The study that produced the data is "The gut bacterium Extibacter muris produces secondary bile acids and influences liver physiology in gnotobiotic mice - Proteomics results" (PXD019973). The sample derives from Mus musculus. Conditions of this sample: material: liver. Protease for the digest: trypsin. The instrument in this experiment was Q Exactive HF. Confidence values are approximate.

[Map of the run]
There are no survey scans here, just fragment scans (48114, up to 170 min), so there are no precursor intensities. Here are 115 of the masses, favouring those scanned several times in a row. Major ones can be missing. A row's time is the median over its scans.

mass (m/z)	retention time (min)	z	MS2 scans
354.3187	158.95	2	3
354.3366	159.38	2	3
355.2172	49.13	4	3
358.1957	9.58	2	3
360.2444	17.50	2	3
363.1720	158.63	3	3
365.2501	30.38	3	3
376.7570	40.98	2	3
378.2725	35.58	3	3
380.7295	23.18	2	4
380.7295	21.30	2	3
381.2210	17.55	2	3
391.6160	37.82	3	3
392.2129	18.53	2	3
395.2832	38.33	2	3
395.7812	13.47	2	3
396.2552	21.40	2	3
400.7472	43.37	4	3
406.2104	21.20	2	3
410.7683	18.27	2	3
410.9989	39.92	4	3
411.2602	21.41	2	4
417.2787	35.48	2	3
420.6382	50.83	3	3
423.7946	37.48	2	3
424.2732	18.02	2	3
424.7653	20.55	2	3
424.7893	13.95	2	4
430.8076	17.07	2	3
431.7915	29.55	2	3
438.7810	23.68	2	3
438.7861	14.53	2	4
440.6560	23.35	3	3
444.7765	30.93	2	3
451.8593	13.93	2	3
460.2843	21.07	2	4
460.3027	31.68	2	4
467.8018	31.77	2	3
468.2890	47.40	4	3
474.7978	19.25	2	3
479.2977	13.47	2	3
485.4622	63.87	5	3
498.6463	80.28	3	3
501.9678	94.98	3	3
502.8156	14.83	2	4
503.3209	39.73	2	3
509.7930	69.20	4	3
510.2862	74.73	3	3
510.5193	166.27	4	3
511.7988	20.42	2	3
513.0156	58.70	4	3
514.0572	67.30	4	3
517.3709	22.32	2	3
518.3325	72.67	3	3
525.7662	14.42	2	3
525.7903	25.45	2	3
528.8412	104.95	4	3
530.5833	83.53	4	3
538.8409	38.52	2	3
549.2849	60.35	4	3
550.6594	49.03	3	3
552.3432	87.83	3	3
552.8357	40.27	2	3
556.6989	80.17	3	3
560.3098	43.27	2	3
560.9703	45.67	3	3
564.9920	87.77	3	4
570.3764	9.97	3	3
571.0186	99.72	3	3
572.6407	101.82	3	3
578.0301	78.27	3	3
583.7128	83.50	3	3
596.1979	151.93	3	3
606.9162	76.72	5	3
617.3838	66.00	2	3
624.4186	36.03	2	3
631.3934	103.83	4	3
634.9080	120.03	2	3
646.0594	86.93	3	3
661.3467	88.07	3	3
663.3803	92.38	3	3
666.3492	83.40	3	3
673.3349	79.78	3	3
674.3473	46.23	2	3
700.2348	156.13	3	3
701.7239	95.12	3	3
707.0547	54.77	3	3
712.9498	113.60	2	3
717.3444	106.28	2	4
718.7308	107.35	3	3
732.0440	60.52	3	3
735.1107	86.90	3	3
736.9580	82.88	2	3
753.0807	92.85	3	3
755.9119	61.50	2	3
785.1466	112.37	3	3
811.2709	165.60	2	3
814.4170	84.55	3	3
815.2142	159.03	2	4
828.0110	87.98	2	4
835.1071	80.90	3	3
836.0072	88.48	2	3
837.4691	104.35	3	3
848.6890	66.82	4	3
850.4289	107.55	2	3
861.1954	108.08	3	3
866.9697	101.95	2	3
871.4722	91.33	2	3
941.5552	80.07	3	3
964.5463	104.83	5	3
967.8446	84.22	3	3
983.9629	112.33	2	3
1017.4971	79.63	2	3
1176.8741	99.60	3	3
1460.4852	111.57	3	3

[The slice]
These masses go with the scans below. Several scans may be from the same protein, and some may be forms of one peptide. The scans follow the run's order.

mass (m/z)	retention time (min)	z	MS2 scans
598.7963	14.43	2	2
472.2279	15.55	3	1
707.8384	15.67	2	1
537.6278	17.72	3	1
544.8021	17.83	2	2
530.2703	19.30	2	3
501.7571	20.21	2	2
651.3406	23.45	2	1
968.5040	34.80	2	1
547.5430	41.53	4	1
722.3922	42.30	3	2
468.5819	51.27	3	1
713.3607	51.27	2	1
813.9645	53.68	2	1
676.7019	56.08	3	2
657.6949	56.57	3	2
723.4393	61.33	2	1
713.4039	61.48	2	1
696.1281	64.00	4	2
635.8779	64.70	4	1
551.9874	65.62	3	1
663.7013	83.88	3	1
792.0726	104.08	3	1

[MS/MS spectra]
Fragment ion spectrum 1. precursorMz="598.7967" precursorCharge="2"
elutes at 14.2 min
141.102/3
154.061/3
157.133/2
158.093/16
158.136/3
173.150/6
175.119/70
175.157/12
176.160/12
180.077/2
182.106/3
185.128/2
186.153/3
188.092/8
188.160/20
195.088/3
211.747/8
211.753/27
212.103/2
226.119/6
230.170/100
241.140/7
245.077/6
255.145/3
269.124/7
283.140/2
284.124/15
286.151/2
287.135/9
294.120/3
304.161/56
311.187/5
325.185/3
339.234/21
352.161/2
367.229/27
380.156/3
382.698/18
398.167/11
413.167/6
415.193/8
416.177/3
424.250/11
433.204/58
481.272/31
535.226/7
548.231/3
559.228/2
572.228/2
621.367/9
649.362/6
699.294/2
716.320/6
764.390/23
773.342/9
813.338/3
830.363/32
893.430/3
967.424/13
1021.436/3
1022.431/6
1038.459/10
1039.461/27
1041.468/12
Leading candidate: (+229.16)-HGGPADEER
Certainty: high, 99%
Source protein: Superoxide dismutase [Cu-Zn] (Sod1, P08228)
Explained peaks:
230.170,tag ion
175.119,y1
433.204,y3
304.161,y2
830.363,y8
481.272,b3
367.229,b1
764.390,b6
339.234,a1
382.698,b6(2+)
158.093,y1-17
284.124,PAD internal
424.250,b2
773.342,y7
287.135,y2-17
621.367,a5
415.193,y3-18
413.167,PADE internal
716.320,y6
649.362,b5
245.077,DE internal
226.119,GPA internal
893.430,b7
813.338,y8-17
548.231,y4
416.177,y3-17
325.185,b5(2+)
283.140,GGPA internal
699.294,y6-17
286.151,y2-18
212.103,GGP internal

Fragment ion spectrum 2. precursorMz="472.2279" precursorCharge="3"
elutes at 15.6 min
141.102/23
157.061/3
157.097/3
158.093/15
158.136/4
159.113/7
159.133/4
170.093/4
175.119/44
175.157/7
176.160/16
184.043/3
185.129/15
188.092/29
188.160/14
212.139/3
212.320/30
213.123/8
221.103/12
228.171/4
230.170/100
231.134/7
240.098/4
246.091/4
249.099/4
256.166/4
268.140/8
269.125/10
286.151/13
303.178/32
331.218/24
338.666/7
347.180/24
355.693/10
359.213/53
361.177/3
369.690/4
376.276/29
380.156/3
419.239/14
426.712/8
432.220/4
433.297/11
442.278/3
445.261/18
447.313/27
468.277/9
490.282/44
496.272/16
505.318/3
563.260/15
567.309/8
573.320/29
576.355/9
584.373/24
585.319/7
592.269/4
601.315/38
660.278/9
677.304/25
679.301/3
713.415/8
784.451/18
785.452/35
Leading candidate: (+229.16)-ENQHNMEQR
Certainty: high, 99%
Source protein: Caveolae-associated protein 2 (Cavin2, Q63918)
Explained peaks:
230.170,tag ion
359.213,b1
175.119,y1
601.315,b3
303.178,y2
573.320,a3
677.304,y5
331.218,a1
445.261,a2
563.260,y4
158.093,y1-17
286.151,y2-17
660.278,y5-17
426.712,b5(2+)
432.220,y3
369.690,b4(2+)
361.177,b4-17(2+)

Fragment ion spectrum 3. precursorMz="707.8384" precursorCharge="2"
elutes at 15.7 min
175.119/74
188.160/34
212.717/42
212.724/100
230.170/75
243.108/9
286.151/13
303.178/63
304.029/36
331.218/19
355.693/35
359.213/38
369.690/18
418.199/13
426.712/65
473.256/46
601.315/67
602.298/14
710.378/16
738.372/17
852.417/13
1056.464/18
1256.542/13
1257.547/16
The same neutral mass as scan 2, at another charge and at about the same time. The peaks in common include that scan's b1, b3, b4(2+), b5(2+), y1 and y2.
Leading candidate: (+229.16)-ENQHNMEQR
Certainty: high, 99%
Source protein: Caveolae-associated protein 2 (Cavin2, Q63918)
Explained peaks:
230.170,tag ion
175.119,y1
601.315,b3
426.712,b5(2+)
303.178,y2
473.256,b2
359.213,b1
331.218,a1
369.690,b4(2+)
1056.464,y8
738.372,b4
710.378,a4
418.199,b5-17(2+)
852.417,b5
286.151,y2-17
243.108,NQ internal

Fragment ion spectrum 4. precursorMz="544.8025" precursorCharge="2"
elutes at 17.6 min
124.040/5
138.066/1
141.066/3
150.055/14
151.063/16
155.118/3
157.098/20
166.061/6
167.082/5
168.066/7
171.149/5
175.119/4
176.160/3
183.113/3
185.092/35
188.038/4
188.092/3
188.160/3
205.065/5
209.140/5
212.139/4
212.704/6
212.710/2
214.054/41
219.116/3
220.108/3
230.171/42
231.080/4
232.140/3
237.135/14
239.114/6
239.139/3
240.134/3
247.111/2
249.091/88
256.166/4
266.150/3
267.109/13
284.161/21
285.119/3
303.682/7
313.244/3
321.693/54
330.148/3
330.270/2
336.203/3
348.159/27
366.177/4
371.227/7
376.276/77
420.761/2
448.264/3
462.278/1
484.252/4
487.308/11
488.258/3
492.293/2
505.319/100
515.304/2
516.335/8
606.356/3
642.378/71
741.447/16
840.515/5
Leading candidate: TM(+15.99)VVHEK(+229.16)
Certainty: high, 99%
Source protein: Superoxide dismutase [Cu-Zn] (Sod1, P08228)
Explained peaks:
505.319,y2
249.091,b2
376.276,y1
642.378,y3
230.171,tag ion
185.092,b2-64
348.159,b3
284.161,b3-64
741.447,y4
237.135,VH internal
267.109,HE internal
487.308,y2-18
371.227,y4(2+)
239.114,HE-28 internal
840.515,y5
209.140,VH-28 internal
366.177,VHE internal
231.080,b2-18
219.116,M(+15.99)V-28 internal
330.148,b3-18
336.203,VVH internal
247.111,M(+15.99)V internal
420.761,y5(2+)

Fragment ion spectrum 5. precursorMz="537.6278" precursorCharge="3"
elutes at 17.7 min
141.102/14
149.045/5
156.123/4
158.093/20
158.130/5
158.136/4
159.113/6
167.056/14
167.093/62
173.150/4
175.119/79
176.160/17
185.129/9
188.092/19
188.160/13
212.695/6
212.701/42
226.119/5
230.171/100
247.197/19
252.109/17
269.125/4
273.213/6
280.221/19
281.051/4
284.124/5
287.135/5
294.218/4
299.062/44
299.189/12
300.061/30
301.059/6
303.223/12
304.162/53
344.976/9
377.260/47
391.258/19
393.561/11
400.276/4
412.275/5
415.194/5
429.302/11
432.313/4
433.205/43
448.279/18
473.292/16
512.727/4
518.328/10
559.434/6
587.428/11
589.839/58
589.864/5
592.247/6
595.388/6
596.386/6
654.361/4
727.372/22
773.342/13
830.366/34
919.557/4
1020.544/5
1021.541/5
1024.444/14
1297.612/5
Relative to scan 1, the neutral mass is about 414.28 Da heavier. The peaks in common include that scan's y1, y2, y3, y7 and y8. Shifted by that mass, divided by the ion's charge: scan 1's b6(2+) to 589.839 (b7(2+) here).
Leading candidate: (+229.16)-K(+229.16)H(+57.02)GGPADEER
Certainty: medium, 75%
Source protein: Superoxide dismutase [Cu-Zn] (Sod1, P08228), if the peptide is right
Explained peaks:
230.171,tag ion
175.119,y1
589.839,b7(2+)
304.162,y2
433.205,y3
830.366,y8
158.093,y1-17
391.258,b2(2+)
448.279,b4(2+)
1024.444,y9
773.342,y7
587.428,b1
559.434,a1
287.135,y2-17
284.124,PAD internal
226.119,GPA internal
415.194,y3-18
512.727,y9(2+)
294.218,b1(2+)
654.361,b8(2+)

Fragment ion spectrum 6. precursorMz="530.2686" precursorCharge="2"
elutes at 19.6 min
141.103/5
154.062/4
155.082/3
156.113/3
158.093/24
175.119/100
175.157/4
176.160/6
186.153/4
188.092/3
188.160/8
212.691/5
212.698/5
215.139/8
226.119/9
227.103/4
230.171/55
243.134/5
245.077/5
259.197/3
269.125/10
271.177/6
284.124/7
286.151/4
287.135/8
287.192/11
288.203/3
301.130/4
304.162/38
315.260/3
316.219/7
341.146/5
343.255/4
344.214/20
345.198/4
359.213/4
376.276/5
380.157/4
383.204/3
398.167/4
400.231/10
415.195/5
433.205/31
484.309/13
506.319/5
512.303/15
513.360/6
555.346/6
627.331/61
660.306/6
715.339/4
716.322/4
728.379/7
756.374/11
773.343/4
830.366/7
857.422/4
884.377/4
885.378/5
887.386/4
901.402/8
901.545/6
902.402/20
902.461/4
Compared with scan 1, the neutral mass is about 137.06 Da lighter. The peaks in common include that scan's y1, y2, y3, y6 and y7. Moved by the same mass: that scan's b2 to 287.192 (b1 here), b3 to 344.214 (b2 here), b5 to 512.303 (b4 here), b6 to 627.331 (b5 here), b7 to 756.374 (b6 here).
Leading candidate: (+229.16)-GGPADEER
Certainty: high, 99%
Source protein: Superoxide dismutase [Cu-Zn] (Sod1, P08228)
Explained peaks:
175.119,y1
627.331,b5
230.171,tag ion
304.162,y2
433.205,y3
158.093,y1-17
344.214,b2
512.303,b4
484.309,a4
287.192,b1
756.374,b6
226.119,GPA internal
287.135,y2-17
284.124,PAD internal
728.379,a6
316.219,a2
415.195,y3-18
341.146,GPAD internal
245.077,DE internal
773.343,y7
716.322,y6
286.151,y2-18
301.130,y5-18(2+)
259.197,a1
155.082,GP internal

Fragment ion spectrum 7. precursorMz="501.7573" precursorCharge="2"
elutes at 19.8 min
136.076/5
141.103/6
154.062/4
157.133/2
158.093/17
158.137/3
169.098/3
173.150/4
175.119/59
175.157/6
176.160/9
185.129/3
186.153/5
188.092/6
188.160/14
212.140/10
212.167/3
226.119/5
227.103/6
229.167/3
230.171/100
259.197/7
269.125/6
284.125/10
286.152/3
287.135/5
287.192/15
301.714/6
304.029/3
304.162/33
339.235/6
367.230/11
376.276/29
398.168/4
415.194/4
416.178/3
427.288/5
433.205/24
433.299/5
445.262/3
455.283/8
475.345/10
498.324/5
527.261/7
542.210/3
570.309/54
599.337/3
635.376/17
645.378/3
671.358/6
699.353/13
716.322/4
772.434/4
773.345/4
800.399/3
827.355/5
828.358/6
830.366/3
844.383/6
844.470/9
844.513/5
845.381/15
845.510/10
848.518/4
Against scan 6, this peptide measures about 57.02 Da lighter. Shared peaks include that scan's b1, y1, y2, y3 and y6. Moved by the same mass: that scan's b4 to 455.283 (b3 here), b5 to 570.309 (b4 here), b6 to 699.353 (b5 here).
Leading candidate: (+229.16)-GPADEER
Certainty: fairly high, 95%
Source protein: Superoxide dismutase [Cu-Zn] (Sod1, P08228)
Explained peaks:
230.171,tag ion
175.119,y1
570.309,b4
304.162,y2
433.205,y3
158.093,y1-17
287.192,b1
699.353,b5
284.125,PAD internal
455.283,b3
259.197,a1
671.358,a5
427.288,a3
287.135,y2-17
415.194,y3-18
716.322,y6
286.152,y2-18
542.210,PADEE internal
416.178,y3-17

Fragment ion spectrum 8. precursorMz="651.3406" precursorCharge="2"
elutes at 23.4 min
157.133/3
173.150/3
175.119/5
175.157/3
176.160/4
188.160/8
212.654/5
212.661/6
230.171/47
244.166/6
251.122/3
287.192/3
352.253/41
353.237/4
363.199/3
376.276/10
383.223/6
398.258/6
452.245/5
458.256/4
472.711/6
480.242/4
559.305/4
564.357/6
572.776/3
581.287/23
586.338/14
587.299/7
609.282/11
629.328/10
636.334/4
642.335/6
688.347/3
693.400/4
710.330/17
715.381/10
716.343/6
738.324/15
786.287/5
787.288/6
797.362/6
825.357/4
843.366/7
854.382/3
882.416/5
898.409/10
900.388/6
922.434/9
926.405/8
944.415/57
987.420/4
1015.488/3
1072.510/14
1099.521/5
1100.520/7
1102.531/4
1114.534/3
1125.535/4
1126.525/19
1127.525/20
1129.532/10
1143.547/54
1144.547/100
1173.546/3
Leading candidate: (+229.16)-GGNEESTK(+229.16) plus a sodium ion in place of a proton (+21.982 Da), site not determined
Certainty: low, 40%
Source protein: Superoxide dismutase [Cu-Zn] (Sod1, P08228), if the peptide is right
Explained peaks:
230.171,tag ion
710.330,a5
738.324,b5
898.409,a7
715.381,y4
376.276,y1
926.405,b7
587.299,b4
642.335,precursor-18(2+)
564.357,y3
797.362,a6
559.305,a4
825.357,b6
458.256,b3
1015.488,y7
287.192,b1

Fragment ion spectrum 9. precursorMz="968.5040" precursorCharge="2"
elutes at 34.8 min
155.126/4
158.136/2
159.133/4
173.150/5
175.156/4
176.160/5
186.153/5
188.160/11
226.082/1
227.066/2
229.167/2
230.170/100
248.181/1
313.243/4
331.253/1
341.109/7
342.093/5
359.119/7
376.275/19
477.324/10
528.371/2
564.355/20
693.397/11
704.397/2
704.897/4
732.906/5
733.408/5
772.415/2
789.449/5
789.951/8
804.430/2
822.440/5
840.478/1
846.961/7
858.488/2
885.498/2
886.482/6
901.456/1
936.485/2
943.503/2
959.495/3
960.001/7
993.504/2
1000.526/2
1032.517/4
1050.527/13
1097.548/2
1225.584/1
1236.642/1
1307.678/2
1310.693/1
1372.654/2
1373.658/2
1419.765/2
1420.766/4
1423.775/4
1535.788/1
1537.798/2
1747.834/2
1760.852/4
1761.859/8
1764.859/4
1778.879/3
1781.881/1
Leading candidate: QDDLGK(+229.16)GGNEESTK(+229.16)
Certainty: high, 99%
Source protein: Superoxide dismutase [Cu-Zn] (Sod1, P08228)
Explained peaks:
230.170,tag ion
564.355,y3
376.275,y1
1050.527,y8
693.397,y4
477.324,y2
789.951,y11(2+) iso1
341.109,b3-18
846.961,y12(2+)
359.119,b3
886.482,b6
789.449,y11(2+)
733.408,y10(2+) iso1
822.440,y5
342.093,b3-17
732.906,y10(2+)
1032.517,y8-18
959.495,precursor-18(2+)
936.485,y6
528.371,LGK(+229.16) internal
993.504,y7
1000.526,b8
1373.658,b11 iso1
858.488,a6
943.503,b7
804.430,y5-18
227.066,b2-17
1372.654,b11
704.397,y9(2+)
1097.548,b9-17
226.082,b2-18

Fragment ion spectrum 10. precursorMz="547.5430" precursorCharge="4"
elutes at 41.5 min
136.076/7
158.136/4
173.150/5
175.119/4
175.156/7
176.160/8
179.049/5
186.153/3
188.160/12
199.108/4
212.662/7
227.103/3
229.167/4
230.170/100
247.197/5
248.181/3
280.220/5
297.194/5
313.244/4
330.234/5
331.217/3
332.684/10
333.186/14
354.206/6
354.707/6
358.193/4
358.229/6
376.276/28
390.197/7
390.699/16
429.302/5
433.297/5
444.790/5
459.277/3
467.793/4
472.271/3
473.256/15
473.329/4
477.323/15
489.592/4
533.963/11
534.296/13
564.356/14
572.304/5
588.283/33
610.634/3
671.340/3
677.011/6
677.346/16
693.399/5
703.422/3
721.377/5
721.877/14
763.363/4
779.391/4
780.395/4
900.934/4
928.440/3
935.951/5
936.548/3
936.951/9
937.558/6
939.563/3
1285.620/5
Compared with scan 9, this peptide measures about 251.15 Da heavier. Shared peaks include scan 9's y1, y2 and y3.
Leading candidate: (+229.16)-QDDLGK(+229.16)GGNEESTK(+229.16) plus a sodium ion in place of a proton (+21.982 Da), site not determined
Certainty: fairly high, 90%
Source protein: Superoxide dismutase [Cu-Zn] (Sod1, P08228)
Explained peaks:
230.170,tag ion
588.283,b3
376.276,y1
473.256,b2
477.323,y2
564.356,y3
534.296,y11(3+) iso1
533.963,y11(3+)
358.229,b1
330.234,a1
572.304,y12(3+)
358.193,y4(2+)

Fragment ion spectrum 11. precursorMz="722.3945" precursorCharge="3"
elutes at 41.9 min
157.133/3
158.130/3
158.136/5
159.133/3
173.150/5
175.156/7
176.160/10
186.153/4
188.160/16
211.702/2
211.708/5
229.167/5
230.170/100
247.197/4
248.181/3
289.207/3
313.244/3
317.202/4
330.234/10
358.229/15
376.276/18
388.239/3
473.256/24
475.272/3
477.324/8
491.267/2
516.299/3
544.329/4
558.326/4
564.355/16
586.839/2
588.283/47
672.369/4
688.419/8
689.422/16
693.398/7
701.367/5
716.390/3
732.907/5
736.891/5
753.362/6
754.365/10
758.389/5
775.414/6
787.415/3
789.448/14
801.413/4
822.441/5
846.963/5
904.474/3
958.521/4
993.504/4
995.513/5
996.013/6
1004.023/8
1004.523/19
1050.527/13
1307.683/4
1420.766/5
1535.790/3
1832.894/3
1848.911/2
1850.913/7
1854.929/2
Relative to scan 9, this peptide measures about 229.17 Da heavier. The peaks in common include that scan's y3, y4, y5, y7, y8, y10(2+), y11(2+) and y12(2+). Moved by the same mass: that scan's b3 to 588.283.
Leading candidate: (+229.16)-QDDLGK(+229.16)GGNEESTK(+229.16)
Certainty: high, 99%
Source protein: Superoxide dismutase [Cu-Zn] (Sod1, P08228)
Explained peaks:
230.170,tag ion
588.283,b3
473.256,b2
376.276,y1
564.355,y3
358.229,b1
789.448,y11(2+)
1050.527,y8
330.234,a1
477.324,y2
693.398,y4
732.907,y10(2+)
846.963,y12(2+)
701.367,b4
822.441,y5
736.891,b10(2+)
758.389,b5
558.326,b6(2+)
801.413,b11(2+)
993.504,y7
672.369,b9(2+)
904.474,y13(2+)
716.390,precursor-18(3+)
586.839,b7(2+)

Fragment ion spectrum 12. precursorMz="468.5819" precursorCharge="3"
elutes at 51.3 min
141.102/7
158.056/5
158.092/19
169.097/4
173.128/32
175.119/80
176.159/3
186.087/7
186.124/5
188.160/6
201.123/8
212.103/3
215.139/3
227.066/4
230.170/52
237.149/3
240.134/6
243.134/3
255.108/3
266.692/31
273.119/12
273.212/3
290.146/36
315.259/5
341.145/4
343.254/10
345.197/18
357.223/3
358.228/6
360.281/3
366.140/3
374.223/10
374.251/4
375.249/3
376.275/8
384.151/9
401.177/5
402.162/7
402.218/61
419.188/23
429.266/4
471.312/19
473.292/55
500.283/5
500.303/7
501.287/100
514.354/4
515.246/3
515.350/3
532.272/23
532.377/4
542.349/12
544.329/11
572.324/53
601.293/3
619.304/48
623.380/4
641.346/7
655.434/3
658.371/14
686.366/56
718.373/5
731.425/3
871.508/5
Leading candidate: (+229.16)-DGVANVSIEDR
Certainty: high, 99%
Source protein: Superoxide dismutase [Cu-Zn] (Sod1, P08228)
Explained peaks:
501.287,b3
175.119,y1
402.218,b2
686.366,b5
473.292,a3
572.324,b4
230.170,tag ion
619.304,y5
290.146,y2
173.128,SI-28 internal
419.188,y3
532.272,y4
158.092,y1-17
345.197,b1
658.371,a5
273.119,y2-17
544.329,a4
374.223,a2
201.123,SI internal
186.087,AN internal
402.162,y3-17
718.373,y6
401.177,y3-18
215.139,IE-28 internal
243.134,IE internal
601.293,y5-18
515.246,y4-17

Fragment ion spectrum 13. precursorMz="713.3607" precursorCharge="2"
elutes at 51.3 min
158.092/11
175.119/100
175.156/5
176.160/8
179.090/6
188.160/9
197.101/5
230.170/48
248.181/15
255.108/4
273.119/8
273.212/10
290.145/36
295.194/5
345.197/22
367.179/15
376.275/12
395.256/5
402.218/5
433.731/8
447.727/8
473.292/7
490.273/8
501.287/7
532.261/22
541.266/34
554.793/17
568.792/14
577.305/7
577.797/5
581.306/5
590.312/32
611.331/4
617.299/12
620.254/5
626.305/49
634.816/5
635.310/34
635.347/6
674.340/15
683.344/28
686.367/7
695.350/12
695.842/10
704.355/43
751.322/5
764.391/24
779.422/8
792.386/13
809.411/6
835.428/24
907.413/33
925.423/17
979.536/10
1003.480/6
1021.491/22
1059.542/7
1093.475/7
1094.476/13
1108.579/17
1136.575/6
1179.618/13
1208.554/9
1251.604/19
Against scan 12, this peptide measures about 21.98 Da heavier. Recurring here: scan 12's b1, b2, b3, b5, y1 and y2.
Leading candidate: (+229.16)-DGVANVSIEDR with a sodium ion in place of a proton (+21.982 Da) (unlocalised)
Certainty: fairly high, 90%
Source protein: Superoxide dismutase [Cu-Zn] (Sod1, P08228)
Explained peaks:
175.119,y1
230.170,tag ion
704.355,precursor-18(2+)
290.145,y2
541.266,y10(2+)
532.261,y10-18(2+)
345.197,b1
1251.604,b10
1108.579,a9
158.092,y1-17
273.119,y2-17
501.287,b3
686.367,b5
473.292,a3
1136.575,b9
402.218,b2

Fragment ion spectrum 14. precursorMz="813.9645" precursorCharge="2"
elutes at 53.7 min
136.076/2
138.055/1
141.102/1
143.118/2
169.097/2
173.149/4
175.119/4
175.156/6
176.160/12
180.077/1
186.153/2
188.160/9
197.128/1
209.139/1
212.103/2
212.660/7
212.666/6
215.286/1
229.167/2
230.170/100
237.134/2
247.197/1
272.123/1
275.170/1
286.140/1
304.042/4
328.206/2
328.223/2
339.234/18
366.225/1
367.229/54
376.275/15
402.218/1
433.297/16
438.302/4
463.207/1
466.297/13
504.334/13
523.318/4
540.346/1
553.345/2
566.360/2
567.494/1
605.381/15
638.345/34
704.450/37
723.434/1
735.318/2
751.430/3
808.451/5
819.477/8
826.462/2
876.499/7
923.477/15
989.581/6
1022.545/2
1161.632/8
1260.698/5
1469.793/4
Leading candidate: (+229.16)-HVGDLGN(+0.98)VTAGK(+229.16)
Certainty: high, 99%
Source protein: Superoxide dismutase [Cu-Zn] (Sod1, P08228)
Explained peaks:
230.170,tag ion
367.229,b1
704.450,y5
638.345,b4
339.234,a1
433.297,y2
923.477,b7
376.275,y1
605.381,y4
466.297,b2
504.334,y3
819.477,y6
1161.632,y10
876.499,y7
989.581,y8
1260.698,y11
808.451,b6
438.302,a2
523.318,b3
751.430,b5
1022.545,b8
723.434,a5
286.140,GDL internal
272.123,VGD internal

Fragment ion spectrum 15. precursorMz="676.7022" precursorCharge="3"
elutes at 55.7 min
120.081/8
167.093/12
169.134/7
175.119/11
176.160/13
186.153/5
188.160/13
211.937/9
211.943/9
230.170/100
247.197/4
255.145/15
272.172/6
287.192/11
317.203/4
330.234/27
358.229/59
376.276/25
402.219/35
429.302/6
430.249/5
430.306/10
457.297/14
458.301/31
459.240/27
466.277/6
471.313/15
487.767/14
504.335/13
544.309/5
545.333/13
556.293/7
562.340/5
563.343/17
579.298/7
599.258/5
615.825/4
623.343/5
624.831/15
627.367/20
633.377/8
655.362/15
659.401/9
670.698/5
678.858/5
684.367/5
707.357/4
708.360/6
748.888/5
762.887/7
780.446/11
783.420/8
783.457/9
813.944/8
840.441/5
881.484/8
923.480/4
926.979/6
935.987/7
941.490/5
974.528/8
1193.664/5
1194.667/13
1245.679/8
Leading candidate: (+229.16)-GDGPVQGTIH(+57.02)FEQK(+229.16)
Certainty: fairly high, 90%
Source protein: Superoxide dismutase [Cu-Zn] (Sod1, P08228)
Explained peaks:
230.170,tag ion
402.219,b2
459.240,b3
376.276,y1
627.367,a5
624.831,b10(2+)
655.362,b5
487.767,y5(2+)
504.335,y2
287.192,b1
780.446,y4
783.420,b6
120.081,imm. F
974.528,y5
633.377,y3
813.944,y12(2+)
1245.679,y8
556.293,b4
762.887,b12(2+)
599.258,H(+57.02)FEQ internal
544.309,y6(2+)
678.858,y9-17(2+)
670.698,precursor-18(3+)
941.490,b8
840.441,b7
623.343,y8(2+)
615.825,b10-18(2+)
923.480,b8-18

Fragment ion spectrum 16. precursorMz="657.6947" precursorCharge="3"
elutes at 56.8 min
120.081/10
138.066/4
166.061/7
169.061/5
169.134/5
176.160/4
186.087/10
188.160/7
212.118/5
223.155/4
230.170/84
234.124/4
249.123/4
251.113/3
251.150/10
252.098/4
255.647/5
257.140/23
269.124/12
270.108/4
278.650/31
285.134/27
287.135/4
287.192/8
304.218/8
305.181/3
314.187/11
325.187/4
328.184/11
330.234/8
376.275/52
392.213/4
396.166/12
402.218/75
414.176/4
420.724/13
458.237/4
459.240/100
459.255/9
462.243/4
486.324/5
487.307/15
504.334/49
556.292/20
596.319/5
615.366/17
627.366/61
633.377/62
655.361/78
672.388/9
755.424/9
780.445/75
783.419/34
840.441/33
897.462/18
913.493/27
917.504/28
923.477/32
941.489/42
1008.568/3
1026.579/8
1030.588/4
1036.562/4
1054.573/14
Relative to scan 15, the neutral mass is about 57.02 Da lighter. Shared peaks include scan 15's b5, b6, b7, b8, y1, y2, y3 and y4. Moved by the same mass, divided by the ion's charge: that scan's b10(2+) to 596.319, y5 to 917.504, y5(2+) to 459.255.
Leading candidate: (+229.16)-GDGPVQGTIHFEQK(+229.16)
Certainty: high, 99%
Source protein: Superoxide dismutase [Cu-Zn] (Sod1, P08228)
Explained peaks:
459.240,b3
230.170,tag ion
655.361,b5
402.218,b2
780.445,y4
633.377,y3
627.366,a5
376.275,y1
504.334,y2
941.489,b8
783.419,b6
840.441,b7
923.477,b8-18
917.504,y5
913.493,a8
285.134,HF internal
257.140,HF-28 internal
556.292,b4
615.366,y3-18
487.307,y2-17
1054.573,b9
269.124,QGT-18 internal
396.166,HFE-18 internal
251.150,IH internal
120.081,imm. F
186.087,QG internal
459.255,y5(2+)
755.424,a6
1026.579,a9
287.192,b1
596.319,b10(2+)
486.324,y2-18
1036.562,b9-18
414.176,HFE internal
325.187,PVQ internal
223.155,IH-28 internal
1030.588,y6
270.108,DGP internal
287.135,QGT internal

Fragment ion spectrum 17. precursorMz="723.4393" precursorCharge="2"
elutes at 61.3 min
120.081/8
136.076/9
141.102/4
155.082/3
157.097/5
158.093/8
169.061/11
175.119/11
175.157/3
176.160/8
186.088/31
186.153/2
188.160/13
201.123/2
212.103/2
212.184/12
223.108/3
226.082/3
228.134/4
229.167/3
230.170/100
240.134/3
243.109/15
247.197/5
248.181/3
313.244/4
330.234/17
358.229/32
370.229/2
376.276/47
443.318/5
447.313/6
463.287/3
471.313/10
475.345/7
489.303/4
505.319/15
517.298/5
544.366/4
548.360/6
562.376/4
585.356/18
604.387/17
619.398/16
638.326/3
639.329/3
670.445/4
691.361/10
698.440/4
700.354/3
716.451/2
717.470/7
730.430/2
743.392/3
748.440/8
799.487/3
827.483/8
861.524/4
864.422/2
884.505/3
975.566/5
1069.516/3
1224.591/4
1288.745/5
Leading candidate: (+229.16)-QINLEGSVK(+229.16)
Certainty: high, 99%
Source protein: Caveolae-associated protein 2 (Cavin2, Q63918)
Explained peaks:
230.170,tag ion
376.276,y1
358.229,b1
585.356,b3
330.234,a1
619.398,y4
471.313,b2
827.483,b5
748.440,y5
475.345,y2
443.318,a2
975.566,y7
698.440,b4
861.524,y6
544.366,y3-18
670.445,a4
562.376,y3
799.487,a5
884.505,b6
730.430,y5-18

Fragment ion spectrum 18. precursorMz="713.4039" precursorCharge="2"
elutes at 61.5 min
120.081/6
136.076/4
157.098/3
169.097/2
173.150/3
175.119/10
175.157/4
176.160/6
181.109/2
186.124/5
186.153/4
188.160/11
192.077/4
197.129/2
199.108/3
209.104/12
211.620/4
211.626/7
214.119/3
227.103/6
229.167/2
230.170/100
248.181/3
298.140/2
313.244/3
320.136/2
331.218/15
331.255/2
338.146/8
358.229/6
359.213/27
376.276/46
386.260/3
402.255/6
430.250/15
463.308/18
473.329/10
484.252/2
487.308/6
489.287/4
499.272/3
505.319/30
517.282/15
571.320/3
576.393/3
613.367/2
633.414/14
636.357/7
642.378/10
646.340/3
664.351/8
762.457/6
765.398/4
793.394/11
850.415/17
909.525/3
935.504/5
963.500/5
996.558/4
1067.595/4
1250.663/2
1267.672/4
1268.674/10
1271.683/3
Leading candidate: (+229.16)-EASFEGISK(+229.16)
Certainty: high, 99%
Source protein: Xaa-Pro dipeptidase (Pepd, Q11136)
Explained peaks:
230.170,tag ion
376.276,y1
359.213,b1
463.308,y2
850.415,b6
331.218,a1
430.250,b2
517.282,b3
633.414,y4
793.394,b5
664.351,b4
636.357,a4
402.255,a2
762.457,y5
120.081,imm. F
963.500,b7
935.504,a7
489.287,a3
996.558,y7
765.398,a5
1067.595,y8
499.272,b3-18
909.525,y6
646.340,b4-18
576.393,y3

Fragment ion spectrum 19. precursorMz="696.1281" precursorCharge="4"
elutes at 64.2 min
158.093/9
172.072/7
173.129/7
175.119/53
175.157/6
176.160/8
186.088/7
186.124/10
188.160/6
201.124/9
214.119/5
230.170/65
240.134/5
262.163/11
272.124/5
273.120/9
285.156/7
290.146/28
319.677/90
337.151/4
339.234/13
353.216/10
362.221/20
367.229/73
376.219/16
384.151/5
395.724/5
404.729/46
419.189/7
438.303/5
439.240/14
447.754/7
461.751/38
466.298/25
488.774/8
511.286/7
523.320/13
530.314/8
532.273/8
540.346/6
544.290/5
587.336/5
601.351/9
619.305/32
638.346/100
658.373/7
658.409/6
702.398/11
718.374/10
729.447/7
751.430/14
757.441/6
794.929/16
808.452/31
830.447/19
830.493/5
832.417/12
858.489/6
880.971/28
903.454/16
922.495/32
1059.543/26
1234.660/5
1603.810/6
Relative to scan 12, the neutral mass is about 1377.76 Da heavier. Recurring here: scan 12's y1, y2, y3, y4, y5 and y6.
Leading candidate: (+229.16)-HVGDLGNVTAGK(+229.16)DGVANVSIEDR
Certainty: high, 99%
Source protein: Superoxide dismutase [Cu-Zn] (Sod1, P08228)
Explained peaks:
638.346,b4
319.677,b4(2+)
367.229,b1
230.170,tag ion
175.119,y1
404.729,b6(2+)
461.751,b7(2+)
922.495,b7
619.305,y5
808.452,b6
290.146,y2
880.971,y15(2+)
1059.543,y10
466.298,b2
830.447,y14(2+)
903.454,y8
794.929,y13(2+)
376.219,b5(2+)
751.430,b5
339.234,a1
523.320,b3
832.417,y7
262.163,b3(2+)
186.124,NV-28 internal
718.374,y6
201.124,VT internal
601.351,AGK(+229.16)D internal
158.093,y1-17
273.120,y2-17
530.314,GK(+229.16)D internal
532.273,y4
173.129,VT-28 internal
419.189,y3
186.088,AN internal
285.156,LGN internal
172.072,GN internal
511.286,b8(2+)
272.124,VGD internal
214.119,NV internal
587.336,GK(+229.16)DG internal
438.303,a2
395.724,b6-18(2+)

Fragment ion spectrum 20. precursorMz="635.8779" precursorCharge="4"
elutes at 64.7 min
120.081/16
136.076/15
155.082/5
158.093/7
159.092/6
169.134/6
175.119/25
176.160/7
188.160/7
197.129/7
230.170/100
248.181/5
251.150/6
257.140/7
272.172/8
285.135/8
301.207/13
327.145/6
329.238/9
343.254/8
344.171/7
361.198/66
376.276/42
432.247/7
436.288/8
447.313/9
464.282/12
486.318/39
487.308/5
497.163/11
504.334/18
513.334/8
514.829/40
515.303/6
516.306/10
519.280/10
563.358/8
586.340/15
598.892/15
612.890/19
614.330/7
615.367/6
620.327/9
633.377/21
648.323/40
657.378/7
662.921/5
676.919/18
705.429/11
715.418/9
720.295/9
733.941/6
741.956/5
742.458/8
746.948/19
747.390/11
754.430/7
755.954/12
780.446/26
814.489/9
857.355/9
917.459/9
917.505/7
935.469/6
Relative to scan 15, the neutral mass is about 512.40 Da heavier. Shared peaks include scan 15's y1, y2, y3 and y4.
Leading candidate: (+229.16)-VLK(+229.16)GDGPVQGTIHFEQK(+229.16)
Certainty: high, 99%
Source protein: Superoxide dismutase [Cu-Zn] (Sod1, P08228)
Explained peaks:
230.170,tag ion
376.276,y1
514.829,b6(2+)
486.318,b5(2+)
780.446,y4
633.377,y3
612.890,b8(2+)
746.948,b11-18(2+)
676.919,b9(2+)
504.334,y2
120.081,imm. F
755.954,b11(2+)
705.429,b10(2+)
329.238,b1
563.358,b7(2+)
917.505,y5
615.367,y3-18
487.308,y2-17

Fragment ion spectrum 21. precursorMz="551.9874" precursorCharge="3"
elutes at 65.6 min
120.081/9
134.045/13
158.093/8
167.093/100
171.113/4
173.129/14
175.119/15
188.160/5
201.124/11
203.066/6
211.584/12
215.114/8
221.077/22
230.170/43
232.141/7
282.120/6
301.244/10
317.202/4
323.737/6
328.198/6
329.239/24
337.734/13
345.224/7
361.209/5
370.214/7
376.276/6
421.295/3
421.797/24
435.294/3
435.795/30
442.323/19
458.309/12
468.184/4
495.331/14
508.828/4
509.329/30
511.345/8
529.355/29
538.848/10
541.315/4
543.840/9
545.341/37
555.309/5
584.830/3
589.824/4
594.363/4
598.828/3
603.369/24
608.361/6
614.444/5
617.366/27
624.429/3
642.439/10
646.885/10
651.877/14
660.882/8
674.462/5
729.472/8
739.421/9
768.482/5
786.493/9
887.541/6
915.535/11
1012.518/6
Leading candidate: (+229.16)-VISLSGEH(+57.02)SIIGR
Certainty: fairly high, 90%
Source protein: Superoxide dismutase [Cu-Zn] (Sod1, P08228)
Explained peaks:
230.170,tag ion
545.341,y5
529.355,b3
329.239,b1
442.323,b2
175.119,y1
458.309,y4
915.535,b7
301.244,a1
642.439,b4
786.493,b6
739.421,y6
215.114,y2-17
158.093,y1-17
511.345,b3-18
729.472,b5
345.224,y3
370.214,y6(2+)
232.141,y2
1012.518,y9
887.541,a7
328.198,y3-17
768.482,b6-18
555.309,b8(2+)
361.209,y6-18(2+)
614.444,a4
589.824,b9-18(2+)
468.184,SGEH(+57.02) internal
624.429,b4-18
598.828,b9(2+)

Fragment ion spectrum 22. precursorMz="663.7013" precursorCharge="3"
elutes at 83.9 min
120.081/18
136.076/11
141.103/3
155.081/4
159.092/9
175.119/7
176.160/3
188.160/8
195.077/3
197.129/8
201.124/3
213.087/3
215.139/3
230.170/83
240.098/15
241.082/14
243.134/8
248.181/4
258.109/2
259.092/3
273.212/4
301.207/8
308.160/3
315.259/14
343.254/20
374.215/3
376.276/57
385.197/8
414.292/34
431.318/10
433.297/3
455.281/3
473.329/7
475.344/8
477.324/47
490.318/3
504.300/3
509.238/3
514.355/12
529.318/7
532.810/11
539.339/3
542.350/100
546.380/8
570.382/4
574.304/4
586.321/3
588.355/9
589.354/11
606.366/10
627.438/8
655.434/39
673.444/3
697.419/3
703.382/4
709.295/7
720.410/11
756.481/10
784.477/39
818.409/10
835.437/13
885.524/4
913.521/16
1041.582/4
Leading candidate: (+229.16)-IAQLEEQLDNETK(+229.16)
Certainty: high, 99%
Source protein: Myosin-9 (Myh9, Q8VDD5)
Explained peaks:
542.350,b3
230.170,tag ion
376.276,y1
477.324,y2
784.477,b5
655.434,b4
414.292,b2
343.254,b1
913.521,b6
240.098,EQ-18 internal
241.082,EE-18 internal
315.259,a1
835.437,y5
514.355,a3
720.410,y4
756.481,a5
818.409,y5-17
606.366,y3
588.355,y3-18
243.134,LE internal
627.438,a4
1041.582,b7
703.382,y4-17
885.524,a6
259.092,EE internal
215.139,LE-28 internal
258.109,EQ internal

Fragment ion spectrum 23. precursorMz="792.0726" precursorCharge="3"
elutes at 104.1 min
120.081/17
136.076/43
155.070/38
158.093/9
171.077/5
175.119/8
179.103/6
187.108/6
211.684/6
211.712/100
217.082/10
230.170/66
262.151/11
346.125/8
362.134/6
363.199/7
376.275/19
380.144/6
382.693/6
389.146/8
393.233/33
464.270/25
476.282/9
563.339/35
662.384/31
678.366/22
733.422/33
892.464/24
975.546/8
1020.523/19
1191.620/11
Leading candidate: (+229.16)-YAVDDVQYTDEIASVLTSR
Certainty: high, 99%
Source protein: Xaa-Pro dipeptidase (Pepd, Q11136)
Explained peaks:
230.170,tag ion
136.076,imm. Y
563.339,b3
733.422,y7
393.233,b1
662.384,y6
464.270,b2
892.464,b6
678.366,b4
1020.523,b7
262.151,y2
1191.620,y11
217.082,TD internal
476.282,y4
158.093,y1-17
175.119,y1
975.546,y9
346.125,TDE internal
363.199,y3
187.108,SV internal
362.134,YTD-18 internal
380.144,YTD internal

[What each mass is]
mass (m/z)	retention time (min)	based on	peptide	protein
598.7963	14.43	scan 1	(+229.16)-HGGPADEER	Sod1
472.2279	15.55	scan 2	(+229.16)-ENQHNMEQR	Cavin2
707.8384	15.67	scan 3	(+229.16)-ENQHNMEQR	Cavin2
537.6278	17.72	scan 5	(+229.16)-K(+229.16)H(+57.02)GGPADEER (uncertain)	Sod1, if the peptide is right
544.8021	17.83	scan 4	TM(+15.99)VVHEK(+229.16)	Sod1
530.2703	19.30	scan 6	(+229.16)-GGPADEER	Sod1
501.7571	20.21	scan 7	(+229.16)-GPADEER	Sod1
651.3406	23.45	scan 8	(+229.16)-GGNEESTK(+229.16) + a sodium ion in place of a proton (+21.982 Da) (site open) (only a guess)	Sod1, if the peptide is right
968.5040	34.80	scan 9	QDDLGK(+229.16)GGNEESTK(+229.16)	Sod1
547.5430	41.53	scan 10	(+229.16)-QDDLGK(+229.16)GGNEESTK(+229.16), carrying a sodium ion in place of a proton (+21.982 Da) at an undetermined site	Sod1
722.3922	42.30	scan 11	(+229.16)-QDDLGK(+229.16)GGNEESTK(+229.16)	Sod1
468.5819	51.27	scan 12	(+229.16)-DGVANVSIEDR	Sod1
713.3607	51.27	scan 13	(+229.16)-DGVANVSIEDR, carrying a sodium ion in place of a proton (+21.982 Da) at an undetermined site	Sod1
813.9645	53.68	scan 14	(+229.16)-HVGDLGN(+0.98)VTAGK(+229.16)	Sod1
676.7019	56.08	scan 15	(+229.16)-GDGPVQGTIH(+57.02)FEQK(+229.16)	Sod1
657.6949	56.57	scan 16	(+229.16)-GDGPVQGTIHFEQK(+229.16)	Sod1
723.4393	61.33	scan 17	(+229.16)-QINLEGSVK(+229.16)	Cavin2
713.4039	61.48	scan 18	(+229.16)-EASFEGISK(+229.16)	Pepd
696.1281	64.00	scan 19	(+229.16)-HVGDLGNVTAGK(+229.16)DGVANVSIEDR	Sod1
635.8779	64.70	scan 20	(+229.16)-VLK(+229.16)GDGPVQGTIHFEQK(+229.16)	Sod1
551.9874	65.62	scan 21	(+229.16)-VISLSGEH(+57.02)SIIGR	Sod1
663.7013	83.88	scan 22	(+229.16)-IAQLEEQLDNETK(+229.16)	Myh9
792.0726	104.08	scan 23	(+229.16)-YAVDDVQYTDEIASVLTSR	Pepd

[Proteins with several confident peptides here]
- Scans 1, 4, 6, 7, 9, 10, 11, 12, 13, 14, 15, 16, 19, 20 and 21: 11 peptides of Superoxide dismutase [Cu-Zn] (Sod1, P08228). These scans cover residues 8-24 and 72-137 of its 154 residues. Scans 5 and 8 may belong here too.
- Scans 2, 3 and 17: 2 peptides of Caveolae-associated protein 2 (Cavin2, Q63918). These scans cover residues 74-91 of its 418 residues.
- Scans 18 and 23: 2 peptides of Xaa-Pro dipeptidase (Pepd, Q11136). These scans cover residues 121-139 and 160-168 of its 493 residues.